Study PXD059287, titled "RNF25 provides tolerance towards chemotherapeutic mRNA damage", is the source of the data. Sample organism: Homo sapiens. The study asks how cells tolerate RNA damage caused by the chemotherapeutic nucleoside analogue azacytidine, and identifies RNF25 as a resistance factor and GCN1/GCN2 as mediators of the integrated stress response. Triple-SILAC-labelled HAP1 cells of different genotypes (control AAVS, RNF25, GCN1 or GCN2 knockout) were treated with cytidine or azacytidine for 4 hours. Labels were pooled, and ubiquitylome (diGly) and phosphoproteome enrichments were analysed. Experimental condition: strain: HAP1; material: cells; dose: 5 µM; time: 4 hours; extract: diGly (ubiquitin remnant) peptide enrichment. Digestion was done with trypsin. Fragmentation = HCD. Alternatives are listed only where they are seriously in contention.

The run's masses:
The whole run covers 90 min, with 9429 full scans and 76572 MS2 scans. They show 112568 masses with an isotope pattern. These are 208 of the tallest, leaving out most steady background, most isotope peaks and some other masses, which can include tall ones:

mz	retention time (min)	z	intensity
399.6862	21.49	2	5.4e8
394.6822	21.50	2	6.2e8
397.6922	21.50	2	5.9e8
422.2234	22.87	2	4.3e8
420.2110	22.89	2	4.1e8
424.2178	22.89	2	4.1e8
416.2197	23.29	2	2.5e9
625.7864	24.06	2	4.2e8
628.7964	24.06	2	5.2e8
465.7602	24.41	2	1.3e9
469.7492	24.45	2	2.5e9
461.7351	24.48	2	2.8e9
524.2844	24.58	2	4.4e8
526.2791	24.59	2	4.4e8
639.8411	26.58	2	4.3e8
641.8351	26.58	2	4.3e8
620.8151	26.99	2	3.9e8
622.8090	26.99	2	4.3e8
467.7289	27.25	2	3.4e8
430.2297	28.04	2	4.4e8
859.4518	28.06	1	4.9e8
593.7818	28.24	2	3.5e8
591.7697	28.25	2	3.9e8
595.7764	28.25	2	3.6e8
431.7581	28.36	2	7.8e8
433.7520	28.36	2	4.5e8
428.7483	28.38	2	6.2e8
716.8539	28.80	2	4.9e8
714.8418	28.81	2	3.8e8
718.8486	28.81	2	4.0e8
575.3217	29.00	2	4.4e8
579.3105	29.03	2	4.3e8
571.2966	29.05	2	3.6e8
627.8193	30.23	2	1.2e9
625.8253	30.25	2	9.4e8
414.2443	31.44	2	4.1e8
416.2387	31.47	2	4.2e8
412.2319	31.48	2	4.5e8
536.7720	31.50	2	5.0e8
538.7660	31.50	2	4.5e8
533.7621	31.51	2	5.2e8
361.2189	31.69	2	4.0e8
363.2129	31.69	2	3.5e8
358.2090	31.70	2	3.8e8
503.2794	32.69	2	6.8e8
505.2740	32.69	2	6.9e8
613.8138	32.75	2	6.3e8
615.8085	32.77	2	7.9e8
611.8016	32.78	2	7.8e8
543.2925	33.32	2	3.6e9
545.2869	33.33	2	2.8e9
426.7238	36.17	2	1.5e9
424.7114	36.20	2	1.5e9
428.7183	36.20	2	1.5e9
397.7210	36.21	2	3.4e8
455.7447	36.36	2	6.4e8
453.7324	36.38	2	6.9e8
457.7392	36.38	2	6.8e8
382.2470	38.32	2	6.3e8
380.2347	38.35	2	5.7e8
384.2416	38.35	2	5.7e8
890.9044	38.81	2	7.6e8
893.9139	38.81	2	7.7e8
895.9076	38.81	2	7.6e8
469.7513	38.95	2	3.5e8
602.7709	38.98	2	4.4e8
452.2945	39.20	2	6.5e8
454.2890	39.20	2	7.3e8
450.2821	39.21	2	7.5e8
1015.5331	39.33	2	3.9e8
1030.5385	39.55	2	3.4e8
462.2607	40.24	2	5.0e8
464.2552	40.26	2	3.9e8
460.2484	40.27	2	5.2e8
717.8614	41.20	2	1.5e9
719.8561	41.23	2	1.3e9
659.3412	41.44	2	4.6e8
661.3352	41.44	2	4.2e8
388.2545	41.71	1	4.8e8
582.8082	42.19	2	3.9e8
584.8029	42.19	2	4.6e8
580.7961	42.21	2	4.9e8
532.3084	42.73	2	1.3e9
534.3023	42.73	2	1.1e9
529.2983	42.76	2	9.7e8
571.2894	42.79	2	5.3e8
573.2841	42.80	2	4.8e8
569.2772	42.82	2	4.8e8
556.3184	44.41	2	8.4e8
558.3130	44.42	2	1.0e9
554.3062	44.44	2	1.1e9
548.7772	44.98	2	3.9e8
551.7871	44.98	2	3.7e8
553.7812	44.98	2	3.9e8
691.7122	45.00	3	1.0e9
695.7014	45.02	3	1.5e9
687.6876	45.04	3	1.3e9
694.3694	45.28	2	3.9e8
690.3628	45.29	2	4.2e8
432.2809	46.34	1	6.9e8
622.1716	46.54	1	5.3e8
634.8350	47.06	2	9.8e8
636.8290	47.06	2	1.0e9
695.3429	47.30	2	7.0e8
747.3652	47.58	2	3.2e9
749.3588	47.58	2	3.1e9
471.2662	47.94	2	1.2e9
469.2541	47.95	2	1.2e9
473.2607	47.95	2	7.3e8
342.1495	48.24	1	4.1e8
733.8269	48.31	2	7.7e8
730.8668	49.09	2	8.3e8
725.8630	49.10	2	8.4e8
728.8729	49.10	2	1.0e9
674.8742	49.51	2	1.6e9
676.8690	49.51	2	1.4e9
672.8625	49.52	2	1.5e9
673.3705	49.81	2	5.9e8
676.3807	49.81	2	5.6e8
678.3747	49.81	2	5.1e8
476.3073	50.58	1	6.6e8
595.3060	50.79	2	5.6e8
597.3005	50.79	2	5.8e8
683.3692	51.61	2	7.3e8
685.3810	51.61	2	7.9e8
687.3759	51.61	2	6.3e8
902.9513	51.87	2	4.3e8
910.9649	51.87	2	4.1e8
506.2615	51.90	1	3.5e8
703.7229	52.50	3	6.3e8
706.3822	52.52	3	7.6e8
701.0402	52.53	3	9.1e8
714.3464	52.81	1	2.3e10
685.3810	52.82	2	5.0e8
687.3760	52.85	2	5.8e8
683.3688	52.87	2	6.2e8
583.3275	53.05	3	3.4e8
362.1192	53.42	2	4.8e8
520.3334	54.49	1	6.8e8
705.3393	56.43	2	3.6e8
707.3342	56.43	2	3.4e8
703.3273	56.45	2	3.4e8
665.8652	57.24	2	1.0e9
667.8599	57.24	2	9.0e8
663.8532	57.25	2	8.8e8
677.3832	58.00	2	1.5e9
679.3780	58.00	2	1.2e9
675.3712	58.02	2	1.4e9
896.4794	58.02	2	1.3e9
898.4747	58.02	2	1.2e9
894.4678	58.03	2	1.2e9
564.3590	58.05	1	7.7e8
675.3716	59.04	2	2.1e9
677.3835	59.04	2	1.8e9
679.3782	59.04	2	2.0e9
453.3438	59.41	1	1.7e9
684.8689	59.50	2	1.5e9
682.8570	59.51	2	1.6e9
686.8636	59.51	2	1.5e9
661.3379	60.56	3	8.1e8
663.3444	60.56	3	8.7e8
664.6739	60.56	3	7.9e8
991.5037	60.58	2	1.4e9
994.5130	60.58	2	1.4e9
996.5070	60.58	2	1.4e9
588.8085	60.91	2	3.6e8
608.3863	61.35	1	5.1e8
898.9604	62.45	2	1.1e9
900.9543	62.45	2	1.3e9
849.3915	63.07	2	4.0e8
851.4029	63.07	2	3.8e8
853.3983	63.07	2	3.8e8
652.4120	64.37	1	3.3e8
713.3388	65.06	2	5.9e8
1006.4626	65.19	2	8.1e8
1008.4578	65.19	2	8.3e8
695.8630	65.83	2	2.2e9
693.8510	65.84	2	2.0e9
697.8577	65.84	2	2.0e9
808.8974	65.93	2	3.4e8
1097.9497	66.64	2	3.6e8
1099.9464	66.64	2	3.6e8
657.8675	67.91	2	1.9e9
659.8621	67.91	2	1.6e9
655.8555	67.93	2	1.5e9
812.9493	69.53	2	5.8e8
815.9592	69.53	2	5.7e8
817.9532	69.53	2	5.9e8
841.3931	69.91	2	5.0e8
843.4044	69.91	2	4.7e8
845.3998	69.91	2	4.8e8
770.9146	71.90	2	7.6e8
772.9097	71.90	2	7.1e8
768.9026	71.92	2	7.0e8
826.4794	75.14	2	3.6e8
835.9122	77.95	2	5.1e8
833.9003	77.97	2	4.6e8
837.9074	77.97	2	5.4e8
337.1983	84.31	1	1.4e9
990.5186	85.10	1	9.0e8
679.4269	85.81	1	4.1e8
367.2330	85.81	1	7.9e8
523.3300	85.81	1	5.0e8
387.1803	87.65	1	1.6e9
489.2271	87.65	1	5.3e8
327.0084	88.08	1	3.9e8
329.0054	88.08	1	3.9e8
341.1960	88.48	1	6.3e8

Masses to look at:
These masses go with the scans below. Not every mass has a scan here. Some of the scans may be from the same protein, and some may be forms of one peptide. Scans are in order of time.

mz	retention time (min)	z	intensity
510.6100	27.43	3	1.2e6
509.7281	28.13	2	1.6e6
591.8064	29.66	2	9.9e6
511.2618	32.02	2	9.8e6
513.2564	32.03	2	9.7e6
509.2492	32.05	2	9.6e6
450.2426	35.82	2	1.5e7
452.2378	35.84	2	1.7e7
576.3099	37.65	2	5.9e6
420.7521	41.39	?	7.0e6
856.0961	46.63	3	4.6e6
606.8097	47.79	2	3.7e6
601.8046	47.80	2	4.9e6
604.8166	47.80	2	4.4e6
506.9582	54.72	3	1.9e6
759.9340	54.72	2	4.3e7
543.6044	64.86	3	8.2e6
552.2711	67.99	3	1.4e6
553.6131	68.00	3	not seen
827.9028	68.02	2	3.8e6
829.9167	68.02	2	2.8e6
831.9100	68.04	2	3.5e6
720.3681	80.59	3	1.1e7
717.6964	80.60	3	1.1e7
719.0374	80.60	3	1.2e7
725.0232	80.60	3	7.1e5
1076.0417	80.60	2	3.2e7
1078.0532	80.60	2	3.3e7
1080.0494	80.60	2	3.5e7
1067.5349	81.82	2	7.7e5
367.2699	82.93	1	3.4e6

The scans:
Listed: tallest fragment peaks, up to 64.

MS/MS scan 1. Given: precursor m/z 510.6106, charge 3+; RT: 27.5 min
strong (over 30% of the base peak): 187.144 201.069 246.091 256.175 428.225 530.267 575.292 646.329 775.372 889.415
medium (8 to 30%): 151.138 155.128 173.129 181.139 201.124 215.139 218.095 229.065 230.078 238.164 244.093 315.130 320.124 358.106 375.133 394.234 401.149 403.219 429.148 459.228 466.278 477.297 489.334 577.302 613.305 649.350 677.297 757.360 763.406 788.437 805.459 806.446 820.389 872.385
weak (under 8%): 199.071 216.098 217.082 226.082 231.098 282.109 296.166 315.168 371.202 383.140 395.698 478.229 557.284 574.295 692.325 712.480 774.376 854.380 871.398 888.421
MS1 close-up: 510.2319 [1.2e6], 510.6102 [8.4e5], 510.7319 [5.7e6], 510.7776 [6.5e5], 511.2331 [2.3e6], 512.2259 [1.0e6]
Assignment: not identified

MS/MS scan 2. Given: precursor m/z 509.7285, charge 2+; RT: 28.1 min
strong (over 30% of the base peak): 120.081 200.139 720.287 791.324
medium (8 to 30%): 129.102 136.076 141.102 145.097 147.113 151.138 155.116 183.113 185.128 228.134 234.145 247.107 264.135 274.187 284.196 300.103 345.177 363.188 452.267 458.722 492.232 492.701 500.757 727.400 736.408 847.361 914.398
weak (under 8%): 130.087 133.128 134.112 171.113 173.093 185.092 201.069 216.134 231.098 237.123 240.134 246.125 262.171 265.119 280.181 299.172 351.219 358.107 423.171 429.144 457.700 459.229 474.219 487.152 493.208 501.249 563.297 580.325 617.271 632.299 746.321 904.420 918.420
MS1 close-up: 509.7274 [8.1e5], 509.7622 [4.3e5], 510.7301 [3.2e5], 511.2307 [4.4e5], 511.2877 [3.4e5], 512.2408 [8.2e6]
Assignment: NLAC[+125.0477]EESK
Certainty: probable
From: Structural maintenance of chromosomes protein 2 (SMC2, O95347)
Ions assigned:
147.113  y1
234.145  y2
363.188  y3
492.232  y4
720.287  y5
791.324  y6
228.134  b2
299.172  b3
129.102  y1-18
130.087  y1-17
216.134  y2-18
345.177  y3-18
474.219  y4-18
200.139  a2
185.128  LA internal
300.103  AC[+125.0477] internal
358.107  C[+125.0477]E internal
429.144  AC[+125.0477]E internal
487.152  C[+125.0477]EE internal

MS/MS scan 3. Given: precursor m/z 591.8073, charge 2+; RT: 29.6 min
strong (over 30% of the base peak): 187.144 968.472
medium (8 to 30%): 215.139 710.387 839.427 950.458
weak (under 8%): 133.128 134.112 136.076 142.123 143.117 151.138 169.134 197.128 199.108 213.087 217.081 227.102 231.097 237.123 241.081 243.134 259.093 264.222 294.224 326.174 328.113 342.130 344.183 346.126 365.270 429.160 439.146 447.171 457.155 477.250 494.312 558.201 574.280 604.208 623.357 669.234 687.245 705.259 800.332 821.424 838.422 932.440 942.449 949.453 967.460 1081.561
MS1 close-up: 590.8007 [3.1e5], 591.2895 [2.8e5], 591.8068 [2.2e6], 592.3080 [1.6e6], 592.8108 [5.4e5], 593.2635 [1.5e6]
Assignment: TIEESEETLK(+4)
Certainty: confident
From: Structural maintenance of chromosomes protein 2 (SMC2, O95347)
Ions assigned:
151.138  y1
264.222  y2
365.270  y3
494.312  y4
623.357  y5
710.387  y6
839.427  y7
968.472  y8
1081.561  y9
215.139  b2
344.183  b3
133.128  y1-18
134.112  y1-17
821.424  y7-18
950.458  y8-18
197.128  b2-18
326.174  b3-18
800.332  b7-18
187.144  a2
213.087  ET-18 internal
217.081  ES internal
231.097  ET internal
241.081  EE-18 internal
243.134  IE internal
259.093  EE internal
328.113  EES-18 internal
346.126  EES internal
447.171  SEET internal

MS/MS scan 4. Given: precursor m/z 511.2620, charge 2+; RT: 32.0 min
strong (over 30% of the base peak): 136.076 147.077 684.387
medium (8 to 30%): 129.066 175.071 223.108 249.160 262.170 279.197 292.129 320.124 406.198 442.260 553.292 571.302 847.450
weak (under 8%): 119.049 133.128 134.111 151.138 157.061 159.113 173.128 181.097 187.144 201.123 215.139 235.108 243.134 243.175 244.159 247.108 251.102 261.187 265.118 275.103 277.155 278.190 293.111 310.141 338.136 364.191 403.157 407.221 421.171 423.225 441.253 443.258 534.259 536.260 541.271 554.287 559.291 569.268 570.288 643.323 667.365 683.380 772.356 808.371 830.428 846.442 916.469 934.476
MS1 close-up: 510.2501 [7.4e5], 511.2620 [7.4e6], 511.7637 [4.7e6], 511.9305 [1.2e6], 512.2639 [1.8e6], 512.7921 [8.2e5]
Assignment: SSYLEYQK(+4)
Certainty: confident
From: Structural maintenance of chromosomes protein 2 (SMC2, O95347)
Ions assigned:
151.138  y1
279.197  y2
442.260  y3
571.302  y4
684.387  y5
847.450  y6
934.476  y7
175.071  b2
338.136  b3
133.128  y1-18
134.111  y1-17
261.187  y2-18
262.170  y2-17
553.292  y4-18
667.365  y5-17
830.428  y6-17
916.469  y7-18
157.061  b2-18
320.124  b3-18
147.077  a2
310.141  a3
215.139  LE-28 internal
223.108  SY-28 internal
243.134  LE internal
249.160  YL-28 internal
251.102  SY internal
277.155  YL internal
292.129  YQ internal
406.198  YLE internal
421.171  EYQ internal
534.259  LEYQ internal
136.076  Y immonium

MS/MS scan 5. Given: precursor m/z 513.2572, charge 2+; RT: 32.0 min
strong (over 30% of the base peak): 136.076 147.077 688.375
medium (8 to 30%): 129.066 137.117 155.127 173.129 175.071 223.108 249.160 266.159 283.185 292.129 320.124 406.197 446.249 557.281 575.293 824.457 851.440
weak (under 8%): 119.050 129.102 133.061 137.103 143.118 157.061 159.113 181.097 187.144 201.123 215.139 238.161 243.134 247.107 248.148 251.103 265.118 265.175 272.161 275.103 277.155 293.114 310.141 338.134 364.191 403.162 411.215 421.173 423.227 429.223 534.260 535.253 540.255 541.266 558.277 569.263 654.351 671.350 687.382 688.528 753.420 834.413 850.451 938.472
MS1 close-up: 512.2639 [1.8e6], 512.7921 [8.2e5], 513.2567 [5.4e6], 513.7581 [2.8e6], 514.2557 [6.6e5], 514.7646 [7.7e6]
Against scan 4, the neutral mass is about 3.99 Da heavier. Recurring here: that scan's b2 and b3. Moved by the same mass: that scan's y1 to 155.127, y2 to 283.185, y3 to 446.249, y4 to 575.293, y5 to 688.375.
Assignment: SSYLEYQK(+8)
Certainty: confident
From: Structural maintenance of chromosomes protein 2 (SMC2, O95347)
Ions assigned:
155.127  y1
283.185  y2
446.249  y3
575.293  y4
688.375  y5
851.440  y6
938.472  y7
175.071  b2
338.134  b3
137.117  y1-18
265.175  y2-18
266.159  y2-17
429.223  y3-17
557.281  y4-18
671.350  y5-17
834.413  y6-17
157.061  b2-18
320.124  b3-18
147.077  a2
310.141  a3
215.139  LE-28 internal
223.108  SY-28 internal
243.134  LE internal
249.160  YL-28 internal
251.103  SY internal
265.118  EY-28 internal
275.103  EY-18 internal
277.155  YL internal
292.129  YQ internal
293.114  EY internal
403.162  EYQ-18 internal
406.197  YLE internal
421.173  EYQ internal
534.260  LEYQ internal
569.263  YLEY internal
136.076  Y immonium

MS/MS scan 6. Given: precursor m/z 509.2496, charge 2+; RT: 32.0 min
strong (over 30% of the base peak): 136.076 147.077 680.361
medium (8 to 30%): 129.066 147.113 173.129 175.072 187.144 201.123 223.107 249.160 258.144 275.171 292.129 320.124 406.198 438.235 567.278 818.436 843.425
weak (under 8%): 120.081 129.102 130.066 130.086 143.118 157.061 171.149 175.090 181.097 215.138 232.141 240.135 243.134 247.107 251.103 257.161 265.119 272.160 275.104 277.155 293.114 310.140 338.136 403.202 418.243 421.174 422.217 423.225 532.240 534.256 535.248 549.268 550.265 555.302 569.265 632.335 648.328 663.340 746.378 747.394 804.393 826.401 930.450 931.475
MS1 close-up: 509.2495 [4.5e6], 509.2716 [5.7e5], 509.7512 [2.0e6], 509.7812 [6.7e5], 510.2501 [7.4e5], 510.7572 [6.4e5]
Against scan 4, this peptide measures about 4.02 Da lighter. Recurring here: scan 4's b2 and b3. Shifted by that mass: that scan's y1 to 147.113, y2 to 275.171, y3 to 438.235, y4 to 567.278, y5 to 680.361.
Assignment: SSYLEYQK
Certainty: confident
From: Structural maintenance of chromosomes protein 2 (SMC2, O95347)
Ions assigned:
147.113  y1
275.171  y2
438.235  y3
567.278  y4
680.361  y5
843.425  y6
422.217  y6(2+)
930.450  y7
175.072  b2
338.136  b3
129.102  y1-18
130.086  y1-17
257.161  y2-18
258.144  y2-17
549.268  y4-18
663.340  y5-17
826.401  y6-17
157.061  b2-18
320.124  b3-18
147.077  a2
310.140  a3
215.138  LE-28 internal
223.107  SY-28 internal
243.134  LE internal
249.160  YL-28 internal
251.103  SY internal
265.119  EY-28 internal
275.104  EY-18 internal
277.155  YL internal
292.129  YQ internal
293.114  EY internal
406.198  YLE internal
421.174  EYQ internal
534.256  LEYQ internal
569.265  YLEY internal
136.076  Y immonium
Probably mixed in: TVAVITSDGR (2+, m/z 509.78): b2 201.123, y2 232.141, b3 272.160, y5 535.248, y6 648.328, y8 818.436

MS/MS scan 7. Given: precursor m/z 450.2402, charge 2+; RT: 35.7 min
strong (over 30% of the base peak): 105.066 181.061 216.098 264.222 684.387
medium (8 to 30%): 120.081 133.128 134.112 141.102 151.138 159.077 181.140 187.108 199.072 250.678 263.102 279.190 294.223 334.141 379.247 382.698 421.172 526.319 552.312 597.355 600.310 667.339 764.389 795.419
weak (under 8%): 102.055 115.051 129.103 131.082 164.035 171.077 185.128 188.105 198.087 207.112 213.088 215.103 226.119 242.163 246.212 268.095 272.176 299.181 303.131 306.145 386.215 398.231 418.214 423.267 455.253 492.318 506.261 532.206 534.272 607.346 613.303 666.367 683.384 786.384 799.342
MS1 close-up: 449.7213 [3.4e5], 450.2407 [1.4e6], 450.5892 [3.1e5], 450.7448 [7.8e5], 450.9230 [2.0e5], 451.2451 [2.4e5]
Assignment: SQSAFDLK(+4)
Certainty: confident
From: Structural maintenance of chromosomes protein 2 (SMC2, O95347)
Ions assigned:
151.138  y1
264.222  y2
379.247  y3
526.319  y4
597.355  y5
299.181  y5(2+)
684.387  y6
216.098  b2
303.131  b3
133.128  y1-18
134.112  y1-17
246.212  y2-18
795.419  y7-17
198.087  b2-18
199.072  b2-17
188.105  a2
131.082  SA-28 internal
159.077  SA internal
263.102  FD internal
306.145  SAF internal
334.141  AFD internal
421.172  SAFD internal
120.081  F immonium

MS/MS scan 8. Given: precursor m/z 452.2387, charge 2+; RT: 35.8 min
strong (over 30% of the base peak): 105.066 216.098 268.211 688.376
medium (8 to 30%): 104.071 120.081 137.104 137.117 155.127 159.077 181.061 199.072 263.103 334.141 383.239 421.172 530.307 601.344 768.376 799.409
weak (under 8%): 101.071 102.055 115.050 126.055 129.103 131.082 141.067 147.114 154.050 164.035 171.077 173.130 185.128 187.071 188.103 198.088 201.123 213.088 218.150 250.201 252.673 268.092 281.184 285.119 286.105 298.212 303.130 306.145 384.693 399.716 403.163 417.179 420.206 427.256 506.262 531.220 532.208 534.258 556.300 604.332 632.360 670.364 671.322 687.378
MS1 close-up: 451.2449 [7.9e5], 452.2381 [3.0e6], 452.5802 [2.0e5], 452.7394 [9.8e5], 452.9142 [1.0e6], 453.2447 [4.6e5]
Relative to scan 7, this peptide measures about 4.00 Da heavier. The peaks in common include that scan's b2 and b3. Shifted by that mass: scan 7's y2 to 268.211, y3 to 383.239, y4 to 530.307, y5 to 601.344, y6 to 688.376.
Assignment: SQSAFDLK(+8)
Certainty: confident
From: Structural maintenance of chromosomes protein 2 (SMC2, O95347)
Ions assigned:
155.127  y1
268.211  y2
383.239  y3
530.307  y4
601.344  y5
688.376  y6
216.098  b2
303.130  b3
137.117  y1-18
250.201  y2-18
670.364  y6-18
799.409  y7-17
399.716  y7-18(2+)
198.088  b2-18
199.072  b2-17
285.119  b3-18
286.105  b3-17
188.103  a2
131.082  SA-28 internal
141.067  SA-18 internal
159.077  SA internal
263.103  FD internal
306.145  SAF internal
334.141  AFD internal
421.172  SAFD internal
101.071  Q immonium
120.081  F immonium

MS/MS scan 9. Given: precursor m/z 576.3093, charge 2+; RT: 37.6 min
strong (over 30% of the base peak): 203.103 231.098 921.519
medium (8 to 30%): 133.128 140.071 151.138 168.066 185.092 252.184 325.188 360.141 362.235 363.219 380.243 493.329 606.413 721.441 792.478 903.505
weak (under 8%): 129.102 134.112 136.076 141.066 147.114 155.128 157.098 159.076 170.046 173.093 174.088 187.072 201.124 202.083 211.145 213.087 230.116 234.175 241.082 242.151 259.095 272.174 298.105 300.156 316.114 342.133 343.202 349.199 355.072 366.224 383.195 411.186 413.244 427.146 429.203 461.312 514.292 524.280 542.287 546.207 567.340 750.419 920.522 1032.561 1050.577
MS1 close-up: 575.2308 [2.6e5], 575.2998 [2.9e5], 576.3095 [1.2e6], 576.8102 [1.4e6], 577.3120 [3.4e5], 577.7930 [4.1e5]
Assignment: TEEADLLQTK(+4)
Certainty: confident
From: Structural maintenance of chromosomes protein 2 (SMC2, O95347)
Ions assigned:
151.138  y1
252.184  y2
380.243  y3
493.329  y4
606.413  y5
721.441  y6
792.478  y7
921.519  y8
231.098  b2
360.141  b3
546.207  b5
133.128  y1-18
134.112  y1-17
234.175  y2-18
362.235  y3-18
363.219  y3-17
903.505  y8-18
1032.561  y9-18
213.087  b2-18
342.133  b3-18
203.103  a2
159.076  AD-28 internal
187.072  AD internal
230.116  QT internal
242.151  LQ internal
298.105  EAD-18 internal
300.156  ADL internal
316.114  EAD internal

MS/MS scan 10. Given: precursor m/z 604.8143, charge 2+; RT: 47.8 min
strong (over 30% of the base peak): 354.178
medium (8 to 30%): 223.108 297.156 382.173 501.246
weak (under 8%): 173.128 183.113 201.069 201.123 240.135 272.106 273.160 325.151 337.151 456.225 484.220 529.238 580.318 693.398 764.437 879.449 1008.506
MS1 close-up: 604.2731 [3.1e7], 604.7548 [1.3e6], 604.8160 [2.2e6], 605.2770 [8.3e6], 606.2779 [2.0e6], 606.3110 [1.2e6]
Assignment: SLEDALAEAQR(+6)
Certainty: probable
From: Structural maintenance of chromosomes protein 2 (SMC2, O95347)
Ions assigned:
580.318  y5
693.398  y6
764.437  y7
1008.506  y9
201.123  b2
183.113  b2-18
173.128  a2

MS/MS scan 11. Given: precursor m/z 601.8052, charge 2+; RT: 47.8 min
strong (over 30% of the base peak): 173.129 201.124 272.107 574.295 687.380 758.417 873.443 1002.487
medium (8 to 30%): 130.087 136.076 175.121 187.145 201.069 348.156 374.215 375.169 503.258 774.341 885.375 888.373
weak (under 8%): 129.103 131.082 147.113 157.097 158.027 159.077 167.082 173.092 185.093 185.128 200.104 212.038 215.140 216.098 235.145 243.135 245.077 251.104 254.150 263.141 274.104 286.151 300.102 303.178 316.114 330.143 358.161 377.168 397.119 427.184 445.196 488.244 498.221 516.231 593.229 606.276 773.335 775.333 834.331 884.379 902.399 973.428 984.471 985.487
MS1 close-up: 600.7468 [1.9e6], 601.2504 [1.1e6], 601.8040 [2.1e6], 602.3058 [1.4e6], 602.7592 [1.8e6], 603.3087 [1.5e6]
Against scan 10, this peptide measures about 6.02 Da lighter. Recurring here: scan 10's b2. Moved by the same mass: scan 10's y5 to 574.295, y6 to 687.380, y7 to 758.417, y9 to 1002.487.
Assignment: SLEDALAEAQR
Certainty: confident
From: Structural maintenance of chromosomes protein 2 (SMC2, O95347)
Ions assigned:
175.121  y1
303.178  y2
374.215  y3
503.258  y4
574.295  y5
687.380  y6
758.417  y7
873.443  y8
1002.487  y9
201.124  b2
445.196  b4
516.231  b5
286.151  y2-17
984.471  y9-18
427.184  b4-18
498.221  b5-18
173.129  a2
185.128  AL internal
200.104  AQ internal
215.140  LE-28 internal
243.135  LE internal
245.077  ED internal
316.114  EDA internal
358.161  LED internal

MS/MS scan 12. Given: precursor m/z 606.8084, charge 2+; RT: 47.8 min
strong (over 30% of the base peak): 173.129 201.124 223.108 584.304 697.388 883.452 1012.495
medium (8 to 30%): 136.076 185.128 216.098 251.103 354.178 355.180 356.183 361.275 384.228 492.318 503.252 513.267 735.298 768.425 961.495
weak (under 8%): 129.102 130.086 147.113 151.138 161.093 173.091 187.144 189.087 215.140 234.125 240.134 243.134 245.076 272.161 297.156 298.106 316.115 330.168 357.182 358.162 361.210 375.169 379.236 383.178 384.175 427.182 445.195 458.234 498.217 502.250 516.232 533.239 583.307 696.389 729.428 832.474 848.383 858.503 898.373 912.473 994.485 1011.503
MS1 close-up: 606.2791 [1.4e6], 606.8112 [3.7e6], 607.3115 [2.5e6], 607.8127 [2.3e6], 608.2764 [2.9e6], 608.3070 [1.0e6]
Against scan 11, this peptide measures about 10.01 Da heavier. Recurring here: scan 11's b2, b4 and b5. Moved by the same mass: scan 11's y1 to 185.128, y3 to 384.228, y4 to 513.267, y5 to 584.304, y6 to 697.388.
Assignment: SLEDALAEAQR(+10)
Certainty: confident
From: Structural maintenance of chromosomes protein 2 (SMC2, O95347)
Ions assigned:
185.128  y1
384.228  y3
513.267  y4
584.304  y5
697.388  y6
768.425  y7
883.452  y8
1012.495  y9
201.124  b2
330.168  b3
445.195  b4
516.232  b5
994.485  y9-18
427.182  b4-18
498.217  b5-18
173.129  a2
215.140  LE-28 internal
243.134  LE internal
245.076  ED internal
298.106  EDA-18 internal
316.115  EDA internal
358.162  LED internal

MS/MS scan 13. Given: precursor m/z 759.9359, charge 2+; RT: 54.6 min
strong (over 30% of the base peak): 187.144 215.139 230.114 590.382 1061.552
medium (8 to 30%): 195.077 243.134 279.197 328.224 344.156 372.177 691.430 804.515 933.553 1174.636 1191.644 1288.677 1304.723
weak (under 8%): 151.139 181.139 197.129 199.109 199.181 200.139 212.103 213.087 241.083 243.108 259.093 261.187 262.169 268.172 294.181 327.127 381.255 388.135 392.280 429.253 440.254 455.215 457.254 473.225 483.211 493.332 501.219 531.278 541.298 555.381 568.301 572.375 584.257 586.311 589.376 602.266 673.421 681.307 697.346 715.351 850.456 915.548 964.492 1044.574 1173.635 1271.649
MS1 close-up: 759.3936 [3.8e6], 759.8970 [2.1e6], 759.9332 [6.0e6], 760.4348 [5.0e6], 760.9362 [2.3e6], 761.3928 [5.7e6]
Assignment: TILEEEITPTIQK(+4)
Certainty: confident
From: Structural maintenance of chromosomes protein 2 (SMC2, O95347)
Ions assigned:
151.139  y1
279.197  y2
392.280  y3
493.332  y4
590.382  y5
691.430  y6
804.515  y7
933.553  y8
1191.644  y10
1304.723  y11
215.139  b2
328.224  b3
586.311  b5
715.351  b6
261.187  y2-18
262.169  y2-17
572.375  y5-18
673.421  y6-18
915.548  y8-18
1173.635  y10-18
197.129  b2-18
568.301  b5-18
697.346  b6-18
187.144  a2
199.109  TP internal
241.083  EE-18 internal
243.134  LE internal
259.093  EE internal
372.177  LEE internal
388.135  EEE internal
440.254  PTIQ internal
473.225  EEIT internal
501.219  LEEE internal

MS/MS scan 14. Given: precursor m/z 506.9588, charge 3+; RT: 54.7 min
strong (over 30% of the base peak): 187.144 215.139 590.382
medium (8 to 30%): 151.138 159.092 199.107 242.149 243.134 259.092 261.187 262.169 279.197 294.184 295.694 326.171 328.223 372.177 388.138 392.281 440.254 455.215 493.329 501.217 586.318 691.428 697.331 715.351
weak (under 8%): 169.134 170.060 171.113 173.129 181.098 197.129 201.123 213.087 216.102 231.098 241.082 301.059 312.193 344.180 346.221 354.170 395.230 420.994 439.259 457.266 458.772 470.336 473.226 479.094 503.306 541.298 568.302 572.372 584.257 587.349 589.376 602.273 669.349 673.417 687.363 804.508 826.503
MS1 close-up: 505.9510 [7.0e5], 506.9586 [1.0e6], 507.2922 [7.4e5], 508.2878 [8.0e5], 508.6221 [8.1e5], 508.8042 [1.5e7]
Same neutral mass as scan 13, at another charge and at about the same time. The peaks in common include that scan's b6, y1, y2, y3, y4, y5, y6 and y7.
Assignment: TILEEEITPTIQK(+4)
Certainty: confident
From: Structural maintenance of chromosomes protein 2 (SMC2, O95347)
Ions assigned:
151.138  y1
279.197  y2
392.281  y3
493.329  y4
590.382  y5
295.694  y5(2+)
691.428  y6
346.221  y6(2+)
804.508  y7
215.139  b2
328.223  b3
457.266  b4
715.351  b6
261.187  y2-18
262.169  y2-17
572.372  y5-18
673.417  y6-18
458.772  y8-17(2+)
197.129  b2-18
439.259  b4-18
568.302  b5-18
187.144  a2
171.113  TP-28 internal
181.098  TP-18 internal
199.107  TP internal
231.098  EE-28 internal
241.082  EE-18 internal
242.149  IQ internal
243.134  LE internal
259.092  EE internal
312.193  ITP internal
326.171  EIT-18 internal
344.180  EIT internal
372.177  LEE internal
388.138  EEE internal
440.254  PTIQ internal
473.226  EEIT internal
501.217  LEEE internal

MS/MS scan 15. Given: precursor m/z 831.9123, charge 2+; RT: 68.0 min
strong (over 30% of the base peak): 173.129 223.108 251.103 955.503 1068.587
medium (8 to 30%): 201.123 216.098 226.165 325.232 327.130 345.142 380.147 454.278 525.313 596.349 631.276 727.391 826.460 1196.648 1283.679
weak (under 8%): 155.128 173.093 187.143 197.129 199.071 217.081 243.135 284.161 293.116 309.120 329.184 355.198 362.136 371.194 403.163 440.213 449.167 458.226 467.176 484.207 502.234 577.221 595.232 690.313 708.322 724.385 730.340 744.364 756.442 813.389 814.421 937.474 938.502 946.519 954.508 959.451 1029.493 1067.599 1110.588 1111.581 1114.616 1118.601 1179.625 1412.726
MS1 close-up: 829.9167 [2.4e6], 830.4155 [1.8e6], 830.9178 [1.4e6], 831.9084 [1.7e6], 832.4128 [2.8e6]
Assignment: SYESQIEVMAAEVAK(+8)
Certainty: confident
From: Structural maintenance of chromosomes protein 2 (SMC2, O95347)
Ions assigned:
155.128  y1
226.165  y2
325.232  y3
454.278  y4
525.313  y5
596.349  y6
727.391  y7
826.460  y8
955.503  y9
1068.587  y10
1196.648  y11
1283.679  y12
1412.726  y13
251.103  b2
380.147  b3
467.176  b4
595.232  b5
708.322  b6
355.198  y7-18(2+)
1179.625  y11-17
362.136  b3-18
449.167  b4-18
577.221  b5-18
690.313  b6-18
223.108  a2
199.071  ES-18 internal
216.098  SQ internal
217.081  ES internal
243.135  IE internal
293.116  YE internal
327.130  ESQ-18 internal
329.184  SQI internal
345.142  ESQ internal
371.194  QIE internal
403.163  MAAE internal
458.226  ESQI internal

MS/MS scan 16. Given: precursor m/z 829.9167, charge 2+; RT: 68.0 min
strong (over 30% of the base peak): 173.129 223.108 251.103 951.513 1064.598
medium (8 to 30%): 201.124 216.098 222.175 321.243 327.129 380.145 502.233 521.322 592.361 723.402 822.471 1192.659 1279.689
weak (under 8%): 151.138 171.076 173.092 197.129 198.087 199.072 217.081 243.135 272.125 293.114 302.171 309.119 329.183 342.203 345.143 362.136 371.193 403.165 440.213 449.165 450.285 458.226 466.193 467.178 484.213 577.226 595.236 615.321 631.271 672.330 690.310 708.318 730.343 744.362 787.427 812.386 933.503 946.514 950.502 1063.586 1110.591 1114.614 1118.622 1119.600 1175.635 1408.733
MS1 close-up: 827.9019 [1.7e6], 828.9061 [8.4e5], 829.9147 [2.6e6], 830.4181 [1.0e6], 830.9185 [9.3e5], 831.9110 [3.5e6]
Compared with scan 15, this peptide measures about 3.99 Da lighter. Recurring here: scan 15's b2, b3, b4, b5 and b6. Moved by the same mass: scan 15's y1 to 151.138, y2 to 222.175, y3 to 321.243, y4 to 450.285, y5 to 521.322.
Assignment: SYESQIEVMAAEVAK(+4)
Certainty: confident
From: Structural maintenance of chromosomes protein 2 (SMC2, O95347)
Ions assigned:
151.138  y1
222.175  y2
321.243  y3
450.285  y4
521.322  y5
592.361  y6
723.402  y7
822.471  y8
951.513  y9
1064.598  y10
1192.659  y11
1279.689  y12
1408.733  y13
251.103  b2
380.145  b3
467.178  b4
595.236  b5
708.318  b6
933.503  y9-18
1175.635  y11-17
362.136  b3-18
449.165  b4-18
577.226  b5-18
690.310  b6-18
223.108  a2
198.087  SQ-18 internal
199.072  ES-18 internal
216.098  SQ internal
217.081  ES internal
243.135  IE internal
272.125  AAE internal
293.114  YE internal
327.129  ESQ-18 internal
329.183  SQI internal
342.203  IEV internal
345.143  ESQ internal
371.193  QIE internal
403.165  MAAE internal
458.226  ESQI internal

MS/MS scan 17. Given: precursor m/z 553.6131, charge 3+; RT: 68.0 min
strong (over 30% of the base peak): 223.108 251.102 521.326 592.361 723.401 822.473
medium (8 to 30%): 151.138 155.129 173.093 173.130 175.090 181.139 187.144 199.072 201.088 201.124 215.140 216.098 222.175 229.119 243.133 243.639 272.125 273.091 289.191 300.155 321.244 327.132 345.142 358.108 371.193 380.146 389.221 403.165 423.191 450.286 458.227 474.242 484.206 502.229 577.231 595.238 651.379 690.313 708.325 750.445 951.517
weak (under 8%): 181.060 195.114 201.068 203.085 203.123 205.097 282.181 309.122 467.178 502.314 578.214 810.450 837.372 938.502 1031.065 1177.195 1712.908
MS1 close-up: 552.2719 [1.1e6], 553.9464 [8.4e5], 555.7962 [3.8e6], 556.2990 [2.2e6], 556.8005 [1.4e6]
Same neutral mass as scan 16, at another charge and at about the same time. The peaks in common include scan 16's y2, y3, y4, y5, y6, y7, y8 and y9.
Assignment: SYESQIEVMAAEVAK(+4)
Certainty: confident
From: Structural maintenance of chromosomes protein 2 (SMC2, O95347)
Ions assigned:
151.138  y1
222.175  y2
321.244  y3
450.286  y4
521.326  y5
592.361  y6
723.401  y7
822.473  y8
951.517  y9
251.102  b2
380.146  b3
467.178  b4
595.238  b5
708.325  b6
837.372  b7
577.231  b5-18
578.214  b5-17
690.313  b6-18
223.108  a2
173.093  AE-28 internal
175.090  MA-28 internal
201.088  AE internal
201.124  EV-28 internal
203.085  MA internal
215.140  IE-28 internal
216.098  SQ internal
229.119  EV internal
243.133  IE internal
272.125  AAE internal
300.155  AEV internal
327.132  ESQ-18 internal
345.142  ESQ internal
371.193  QIE internal
403.165  MAAE internal
458.227  ESQI internal

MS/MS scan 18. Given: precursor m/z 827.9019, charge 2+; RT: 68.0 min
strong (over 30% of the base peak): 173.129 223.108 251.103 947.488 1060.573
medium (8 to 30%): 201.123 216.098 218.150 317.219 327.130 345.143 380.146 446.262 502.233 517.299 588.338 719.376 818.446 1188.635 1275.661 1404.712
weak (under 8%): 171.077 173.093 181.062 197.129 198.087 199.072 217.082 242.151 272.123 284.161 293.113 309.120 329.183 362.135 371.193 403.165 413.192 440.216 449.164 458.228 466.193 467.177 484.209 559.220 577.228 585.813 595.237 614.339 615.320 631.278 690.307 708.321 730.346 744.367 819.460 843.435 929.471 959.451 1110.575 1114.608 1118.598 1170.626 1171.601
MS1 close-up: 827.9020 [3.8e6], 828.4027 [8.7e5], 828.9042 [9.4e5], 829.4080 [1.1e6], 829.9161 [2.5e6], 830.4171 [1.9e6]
Relative to scan 17, this peptide measures about 4.03 Da lighter. The peaks in common include that scan's b2, b3, b4, b5 and b6. Shifted by that mass: that scan's y2 to 218.150, y3 to 317.219, y4 to 446.262, y5 to 517.299, y6 to 588.338.
Assignment: SYESQIEVMAAEVAK
Certainty: confident
From: Structural maintenance of chromosomes protein 2 (SMC2, O95347)
Ions assigned:
218.150  y2
317.219  y3
446.262  y4
517.299  y5
588.338  y6
719.376  y7
818.446  y8
947.488  y9
1060.573  y10
1188.635  y11
1275.661  y12
1404.712  y13
251.103  b2
380.146  b3
467.177  b4
595.237  b5
708.321  b6
201.123  y2-17
929.471  y9-18
1170.626  y11-18
1171.601  y11-17
585.813  y11-18(2+)
362.135  b3-18
449.164  b4-18
577.228  b5-18
690.307  b6-18
223.108  a2
198.087  SQ-18 internal
199.072  ES-18 internal
216.098  SQ internal
217.082  ES internal
242.151  QI internal
272.123  AAE internal
293.113  YE internal
327.130  ESQ-18 internal
329.183  SQI internal
345.143  ESQ internal
371.193  QIE internal
403.165  MAAE internal
458.228  ESQI internal

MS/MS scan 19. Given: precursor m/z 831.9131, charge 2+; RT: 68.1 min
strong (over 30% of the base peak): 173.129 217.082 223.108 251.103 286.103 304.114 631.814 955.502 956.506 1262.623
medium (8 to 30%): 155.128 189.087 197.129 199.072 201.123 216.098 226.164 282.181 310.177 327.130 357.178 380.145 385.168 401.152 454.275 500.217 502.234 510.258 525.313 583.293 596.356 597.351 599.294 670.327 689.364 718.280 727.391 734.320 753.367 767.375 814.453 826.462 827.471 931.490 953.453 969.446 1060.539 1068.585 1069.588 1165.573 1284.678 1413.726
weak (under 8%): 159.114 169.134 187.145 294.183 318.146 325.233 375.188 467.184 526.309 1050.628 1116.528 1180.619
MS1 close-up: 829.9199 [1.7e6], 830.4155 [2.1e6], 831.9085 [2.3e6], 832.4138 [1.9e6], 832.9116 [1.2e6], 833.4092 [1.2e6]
Same precursor as scan 15 and at about the same time. The peaks in common include scan 15's y3, y4, y5, y6, y7, y8, y9 and y10.
Assignment: SYESQIEVMAAEVAK(+8)
Certainty: confident
From: Structural maintenance of chromosomes protein 2 (SMC2, O95347)
Ions assigned:
155.128  y1
226.164  y2
325.233  y3
454.275  y4
525.313  y5
596.356  y6
727.391  y7
826.462  y8
955.502  y9
1068.585  y10
251.103  b2
380.145  b3
223.108  a2
827.471  y8 13C
956.506  y9 13C

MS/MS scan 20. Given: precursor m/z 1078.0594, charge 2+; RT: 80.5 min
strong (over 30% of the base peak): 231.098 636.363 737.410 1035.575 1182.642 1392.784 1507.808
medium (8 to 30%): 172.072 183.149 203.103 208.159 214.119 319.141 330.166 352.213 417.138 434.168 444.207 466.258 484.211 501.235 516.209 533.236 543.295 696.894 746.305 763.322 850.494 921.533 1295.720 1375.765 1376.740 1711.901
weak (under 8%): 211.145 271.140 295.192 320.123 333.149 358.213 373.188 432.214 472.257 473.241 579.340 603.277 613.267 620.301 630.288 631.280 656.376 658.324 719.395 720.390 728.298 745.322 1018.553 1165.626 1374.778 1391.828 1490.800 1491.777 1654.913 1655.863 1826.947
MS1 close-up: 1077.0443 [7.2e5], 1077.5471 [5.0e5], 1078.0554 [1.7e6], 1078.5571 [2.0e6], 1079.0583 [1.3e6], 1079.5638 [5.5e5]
Assignment: TEVNGFDPLFNAITGLNGSGK(+4)
Certainty: confident
From: Structural maintenance of chromosomes protein 2 (SMC2, O95347)
Ions assigned:
208.159  y2
295.192  y3
352.213  y4
466.258  y5
579.340  y6
636.363  y7
737.410  y8
850.494  y9
921.533  y10
1035.575  y11
1182.642  y12
1295.720  y13
1392.784  y14
696.894  y14(2+)
1507.808  y15
1711.901  y17
231.098  b2
330.166  b3
444.207  b4
501.235  b5
763.322  b7
719.395  y8-18
720.390  y8-17
1018.553  y11-17
1165.626  y12-17
1374.778  y14-18
1375.765  y14-17
630.288  b6-18
745.322  b7-18
746.305  b7-17
203.103  a2
172.072  NG internal
183.149  PL-28 internal
211.145  PL internal
214.119  VN internal
271.140  VNG internal
319.141  NGF internal
320.123  GFD internal
358.213  PLF internal
434.168  NGFD internal
472.257  PLFN internal
473.241  FDPL internal
543.295  PLFNA internal
656.376  PLFNAI internal

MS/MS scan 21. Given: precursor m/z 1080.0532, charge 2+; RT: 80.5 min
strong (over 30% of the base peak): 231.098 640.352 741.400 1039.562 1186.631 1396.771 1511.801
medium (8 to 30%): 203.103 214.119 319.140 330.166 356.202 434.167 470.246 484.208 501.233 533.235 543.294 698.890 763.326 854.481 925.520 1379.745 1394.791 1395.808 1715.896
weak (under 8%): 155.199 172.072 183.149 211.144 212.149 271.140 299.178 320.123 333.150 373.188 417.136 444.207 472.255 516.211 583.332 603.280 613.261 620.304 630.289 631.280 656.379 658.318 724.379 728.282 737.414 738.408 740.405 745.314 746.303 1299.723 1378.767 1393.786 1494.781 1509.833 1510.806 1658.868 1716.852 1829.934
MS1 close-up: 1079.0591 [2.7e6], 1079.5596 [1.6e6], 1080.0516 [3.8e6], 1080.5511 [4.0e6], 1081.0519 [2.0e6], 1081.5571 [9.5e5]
Relative to scan 20, this peptide measures about 3.99 Da heavier. Recurring here: scan 20's b2, b3, b4, b5 and b7. Moved by the same mass: scan 20's y2 to 212.149, y3 to 299.178, y4 to 356.202, y5 to 470.246, y6 to 583.332.
Assignment: TEVNGFDPLFNAITGLNGSGK(+8)
Certainty: confident
From: Structural maintenance of chromosomes protein 2 (SMC2, O95347)
Ions assigned:
212.149  y2
299.178  y3
356.202  y4
470.246  y5
583.332  y6
640.352  y7
741.400  y8
854.481  y9
925.520  y10
1039.562  y11
1186.631  y12
1299.723  y13
1396.771  y14
698.890  y14(2+)
1511.801  y15
1658.868  y16
1715.896  y17
1829.934  y18
231.098  b2
330.166  b3
444.207  b4
501.233  b5
763.326  b7
724.379  y8-17
1378.767  y14-18
1379.745  y14-17
1494.781  y15-17
484.208  b5-17
630.289  b6-18
631.280  b6-17
745.314  b7-18
746.303  b7-17
203.103  a2
172.072  NG internal
183.149  PL-28 internal
211.144  PL internal
214.119  VN internal
271.140  VNG internal
319.140  NGF internal
320.123  GFD internal
434.167  NGFD internal
472.255  PLFN internal
543.294  PLFNA internal
656.379  PLFNAI internal

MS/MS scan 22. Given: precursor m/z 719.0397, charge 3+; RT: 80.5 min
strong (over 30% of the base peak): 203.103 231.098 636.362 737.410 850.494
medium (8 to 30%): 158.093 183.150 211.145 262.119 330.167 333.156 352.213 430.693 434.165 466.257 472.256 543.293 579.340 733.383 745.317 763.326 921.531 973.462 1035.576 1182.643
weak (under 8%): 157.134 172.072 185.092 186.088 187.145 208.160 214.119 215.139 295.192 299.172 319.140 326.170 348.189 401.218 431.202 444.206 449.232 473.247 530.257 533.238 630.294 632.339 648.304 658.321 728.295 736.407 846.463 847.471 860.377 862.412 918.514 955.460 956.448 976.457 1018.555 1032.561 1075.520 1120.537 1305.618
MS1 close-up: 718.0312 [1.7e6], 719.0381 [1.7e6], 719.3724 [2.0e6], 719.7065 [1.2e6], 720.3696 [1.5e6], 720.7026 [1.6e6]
Same neutral mass as scan 20, in a different charge state and at about the same time. Recurring here: that scan's y5, y6, y7, y8, y9, y10, y11 and y12.
Assignment: TEVNGFDPLFNAITGLNGSGK(+4)
Certainty: confident
From: Structural maintenance of chromosomes protein 2 (SMC2, O95347)
Ions assigned:
208.160  y2
295.192  y3
352.213  y4
466.257  y5
579.340  y6
636.362  y7
737.410  y8
850.494  y9
921.531  y10
1035.576  y11
1182.643  y12
231.098  b2
330.167  b3
444.206  b4
648.304  b6
763.326  b7
860.377  b8
973.462  b9
1120.537  b10
1305.618  b12
449.232  y5-17
1018.555  y11-17
630.294  b6-18
745.317  b7-18
955.460  b9-18
203.103  a2
158.093  NA-28 internal
172.072  NG internal
183.150  PL-28 internal
186.088  NA internal
187.145  IT-28 internal
211.145  PL internal
214.119  VN internal
215.139  IT internal
262.119  FN internal
299.172  NAI internal
319.140  NGF internal
326.170  DPL internal
333.156  FNA internal
434.165  NGFD internal
472.256  PLFN internal
543.293  PLFNA internal

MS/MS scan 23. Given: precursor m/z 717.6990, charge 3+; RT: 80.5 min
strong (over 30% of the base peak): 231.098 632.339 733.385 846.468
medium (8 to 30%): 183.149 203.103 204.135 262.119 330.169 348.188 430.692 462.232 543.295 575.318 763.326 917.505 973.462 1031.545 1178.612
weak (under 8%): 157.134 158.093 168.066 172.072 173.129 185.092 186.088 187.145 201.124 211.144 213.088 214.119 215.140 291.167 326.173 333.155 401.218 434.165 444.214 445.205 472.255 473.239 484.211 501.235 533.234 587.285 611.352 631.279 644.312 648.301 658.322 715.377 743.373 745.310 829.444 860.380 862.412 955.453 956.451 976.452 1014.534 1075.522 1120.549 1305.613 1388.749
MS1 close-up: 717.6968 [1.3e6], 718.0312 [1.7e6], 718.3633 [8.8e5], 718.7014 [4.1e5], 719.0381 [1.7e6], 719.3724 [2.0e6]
Compared with scan 22, the neutral mass is about 4.02 Da lighter. Shared peaks include scan 22's b2, b3, b4, b6, b7, b8, b9 and b12. Moved by the same mass: scan 22's y2 to 204.135, y3 to 291.167, y4 to 348.188, y5 to 462.232, y6 to 575.318.
Assignment: TEVNGFDPLFNAITGLNGSGK
Certainty: confident
From: Structural maintenance of chromosomes protein 2 (SMC2, O95347)
Ions assigned:
204.135  y2
291.167  y3
348.188  y4
462.232  y5
575.318  y6
632.339  y7
733.385  y8
846.468  y9
917.505  y10
1031.545  y11
1178.612  y12
1388.749  y14
231.098  b2
330.169  b3
444.214  b4
501.235  b5
648.301  b6
763.326  b7
860.380  b8
973.462  b9
1305.613  b12
445.205  y5-17
715.377  y8-18
829.444  y9-17
1014.534  y11-17
213.088  b2-18
631.279  b6-17
745.310  b7-18
955.453  b9-18
203.103  a2
473.239  a5
158.093  NA-28 internal
172.072  NG internal
183.149  PL-28 internal
186.088  NA internal
187.145  IT-28 internal
211.144  PL internal
214.119  VN internal
215.140  IT internal
262.119  FN internal
326.173  DPL internal
333.155  FNA internal
434.165  NGFD internal
472.255  PLFN internal
543.295  PLFNA internal

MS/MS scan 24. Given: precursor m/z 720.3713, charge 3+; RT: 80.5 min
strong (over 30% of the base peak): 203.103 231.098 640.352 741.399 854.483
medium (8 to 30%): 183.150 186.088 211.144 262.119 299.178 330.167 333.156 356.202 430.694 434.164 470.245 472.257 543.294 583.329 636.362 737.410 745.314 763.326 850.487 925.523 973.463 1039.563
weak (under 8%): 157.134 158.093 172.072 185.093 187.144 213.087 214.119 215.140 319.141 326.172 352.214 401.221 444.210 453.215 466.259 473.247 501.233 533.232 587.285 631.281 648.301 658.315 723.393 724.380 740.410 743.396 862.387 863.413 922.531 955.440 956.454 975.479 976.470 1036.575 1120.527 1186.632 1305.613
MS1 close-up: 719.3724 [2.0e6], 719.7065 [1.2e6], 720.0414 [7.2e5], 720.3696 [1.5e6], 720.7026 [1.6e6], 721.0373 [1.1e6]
The same neutral mass as scan 21, in a different charge state and at about the same time. The peaks in common include scan 21's y5, y6, y7, y8, y9, y10, y11 and y12.
Assignment: TEVNGFDPLFNAITGLNGSGK(+8)
Certainty: confident
From: Structural maintenance of chromosomes protein 2 (SMC2, O95347)
Ions assigned:
299.178  y3
356.202  y4
470.245  y5
583.329  y6
640.352  y7
741.399  y8
854.483  y9
925.523  y10
1039.563  y11
1186.632  y12
231.098  b2
330.167  b3
444.210  b4
501.233  b5
648.301  b6
763.326  b7
973.463  b9
1120.527  b10
1305.613  b12
453.215  y5-17
723.393  y8-18
213.087  b2-18
745.314  b7-18
203.103  a2
158.093  NA-28 internal
172.072  NG internal
183.150  PL-28 internal
186.088  NA internal
187.144  IT-28 internal
211.144  PL internal
214.119  VN internal
215.140  IT internal
262.119  FN internal
319.141  NGF internal
326.172  DPL internal
333.156  FNA internal
434.164  NGFD internal
472.257  PLFN internal
543.294  PLFNA internal

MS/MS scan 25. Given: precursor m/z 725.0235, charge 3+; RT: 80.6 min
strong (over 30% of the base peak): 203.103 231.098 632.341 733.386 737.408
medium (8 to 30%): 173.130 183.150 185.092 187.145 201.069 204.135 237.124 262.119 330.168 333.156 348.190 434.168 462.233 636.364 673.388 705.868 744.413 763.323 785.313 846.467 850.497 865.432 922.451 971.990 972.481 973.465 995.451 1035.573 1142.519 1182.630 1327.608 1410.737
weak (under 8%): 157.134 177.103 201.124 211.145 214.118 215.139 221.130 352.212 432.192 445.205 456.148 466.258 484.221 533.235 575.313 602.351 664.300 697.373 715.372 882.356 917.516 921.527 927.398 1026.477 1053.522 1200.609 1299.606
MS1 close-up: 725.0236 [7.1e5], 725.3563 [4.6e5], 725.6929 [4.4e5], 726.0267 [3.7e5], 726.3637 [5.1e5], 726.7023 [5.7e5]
Assignment: no confident match

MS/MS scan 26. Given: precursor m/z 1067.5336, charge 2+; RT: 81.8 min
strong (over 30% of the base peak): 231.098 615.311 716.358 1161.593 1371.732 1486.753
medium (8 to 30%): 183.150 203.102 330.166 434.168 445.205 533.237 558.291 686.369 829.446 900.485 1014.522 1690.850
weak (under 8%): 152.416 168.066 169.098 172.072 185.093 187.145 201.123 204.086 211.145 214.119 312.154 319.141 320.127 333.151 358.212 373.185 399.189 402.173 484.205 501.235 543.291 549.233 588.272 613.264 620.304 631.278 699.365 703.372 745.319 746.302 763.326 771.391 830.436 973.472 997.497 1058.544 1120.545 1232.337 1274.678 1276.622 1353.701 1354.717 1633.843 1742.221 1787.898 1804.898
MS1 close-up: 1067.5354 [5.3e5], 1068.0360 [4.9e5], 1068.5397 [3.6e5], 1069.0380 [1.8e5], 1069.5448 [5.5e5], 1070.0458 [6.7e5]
Relative to scan 23, this peptide measures about 17.02 Da lighter. Recurring here: that scan's b2, b3, b5, b7 and b9. Moved by the same mass: scan 23's y5 to 445.205, y6 to 558.291, y7 to 615.311, y8 to 716.358, y9 to 829.446.
Assignment: TEVNGFDPLFNAITGLN(-nh3)GSGK
Certainty: likely
From: Structural maintenance of chromosomes protein 2 (SMC2, O95347), if the peptide is right
Ions assigned:
445.205  y5
558.291  y6
615.311  y7
716.358  y8
829.446  y9
900.485  y10
1014.522  y11
1161.593  y12
1274.678  y13
1371.732  y14
686.369  y14(2+)
1486.753  y15
1633.843  y16
1690.850  y17
1804.898  y18
231.098  b2
330.166  b3
501.235  b5
763.326  b7
973.472  b9
1120.545  b10
997.497  y11-17
1353.701  y14-18
1354.717  y14-17
312.154  b3-18
484.205  b5-17
631.278  b6-17
745.319  b7-18
746.302  b7-17
203.102  a2
172.072  NG internal
183.150  PL-28 internal
211.145  PL internal
214.119  VN internal
319.141  NGF internal
320.127  GFD internal
358.212  PLF internal
434.168  NGFD internal
543.291  PLFNA internal

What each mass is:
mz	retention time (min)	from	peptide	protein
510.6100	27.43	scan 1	not assigned	-
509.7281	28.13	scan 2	NLAC[+125.0477]EESK	SMC2
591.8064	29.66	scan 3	TIEESEETLK(+4)	SMC2
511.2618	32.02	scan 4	SSYLEYQK(+4)	SMC2
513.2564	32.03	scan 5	SSYLEYQK(+8)	SMC2
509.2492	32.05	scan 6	SSYLEYQK	SMC2
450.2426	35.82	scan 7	SQSAFDLK(+4)	SMC2
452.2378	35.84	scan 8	SQSAFDLK(+8)	SMC2
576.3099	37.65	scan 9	TEEADLLQTK(+4)	SMC2
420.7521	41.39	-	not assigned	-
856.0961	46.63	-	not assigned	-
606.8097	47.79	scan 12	SLEDALAEAQR(+10)	SMC2
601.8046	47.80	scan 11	SLEDALAEAQR	SMC2
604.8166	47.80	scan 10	SLEDALAEAQR(+6)	SMC2
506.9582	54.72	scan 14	TILEEEITPTIQK(+4)	SMC2
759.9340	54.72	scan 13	TILEEEITPTIQK(+4)	SMC2
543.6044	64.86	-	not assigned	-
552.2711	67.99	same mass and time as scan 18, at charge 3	SYESQIEVMAAEVAK	SMC2
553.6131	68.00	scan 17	SYESQIEVMAAEVAK(+4)	SMC2
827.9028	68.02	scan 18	SYESQIEVMAAEVAK	SMC2
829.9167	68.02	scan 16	SYESQIEVMAAEVAK(+4)	SMC2
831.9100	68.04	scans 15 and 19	SYESQIEVMAAEVAK(+8)	SMC2
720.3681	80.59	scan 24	TEVNGFDPLFNAITGLNGSGK(+8)	SMC2
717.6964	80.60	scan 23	TEVNGFDPLFNAITGLNGSGK	SMC2
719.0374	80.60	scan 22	TEVNGFDPLFNAITGLNGSGK(+4)	SMC2
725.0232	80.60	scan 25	not assigned	-
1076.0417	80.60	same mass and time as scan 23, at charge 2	TEVNGFDPLFNAITGLNGSGK	SMC2
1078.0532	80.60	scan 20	TEVNGFDPLFNAITGLNGSGK(+4)	SMC2
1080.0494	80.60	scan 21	TEVNGFDPLFNAITGLNGSGK(+8)	SMC2
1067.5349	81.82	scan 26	TEVNGFDPLFNAITGLN(-nh3)GSGK (uncertain)	SMC2, if the peptide is right
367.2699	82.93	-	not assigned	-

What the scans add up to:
- Scans 2, 3, 4, 5, 6, 7, 8, 9, 10, 11, 12, 13, 14, 15, 16, 17, 18, 19, 20, 21, 22, 23 and 24: 9 peptides of Structural maintenance of chromosomes protein 2 (SMC2, O95347). These scans cover residues 18-38, 197-209, 215-222, 298-308, 313-320, 323-330, 723-732, 751-760 and 849-863 of its 1197 residues. Scan 26 may belong here too.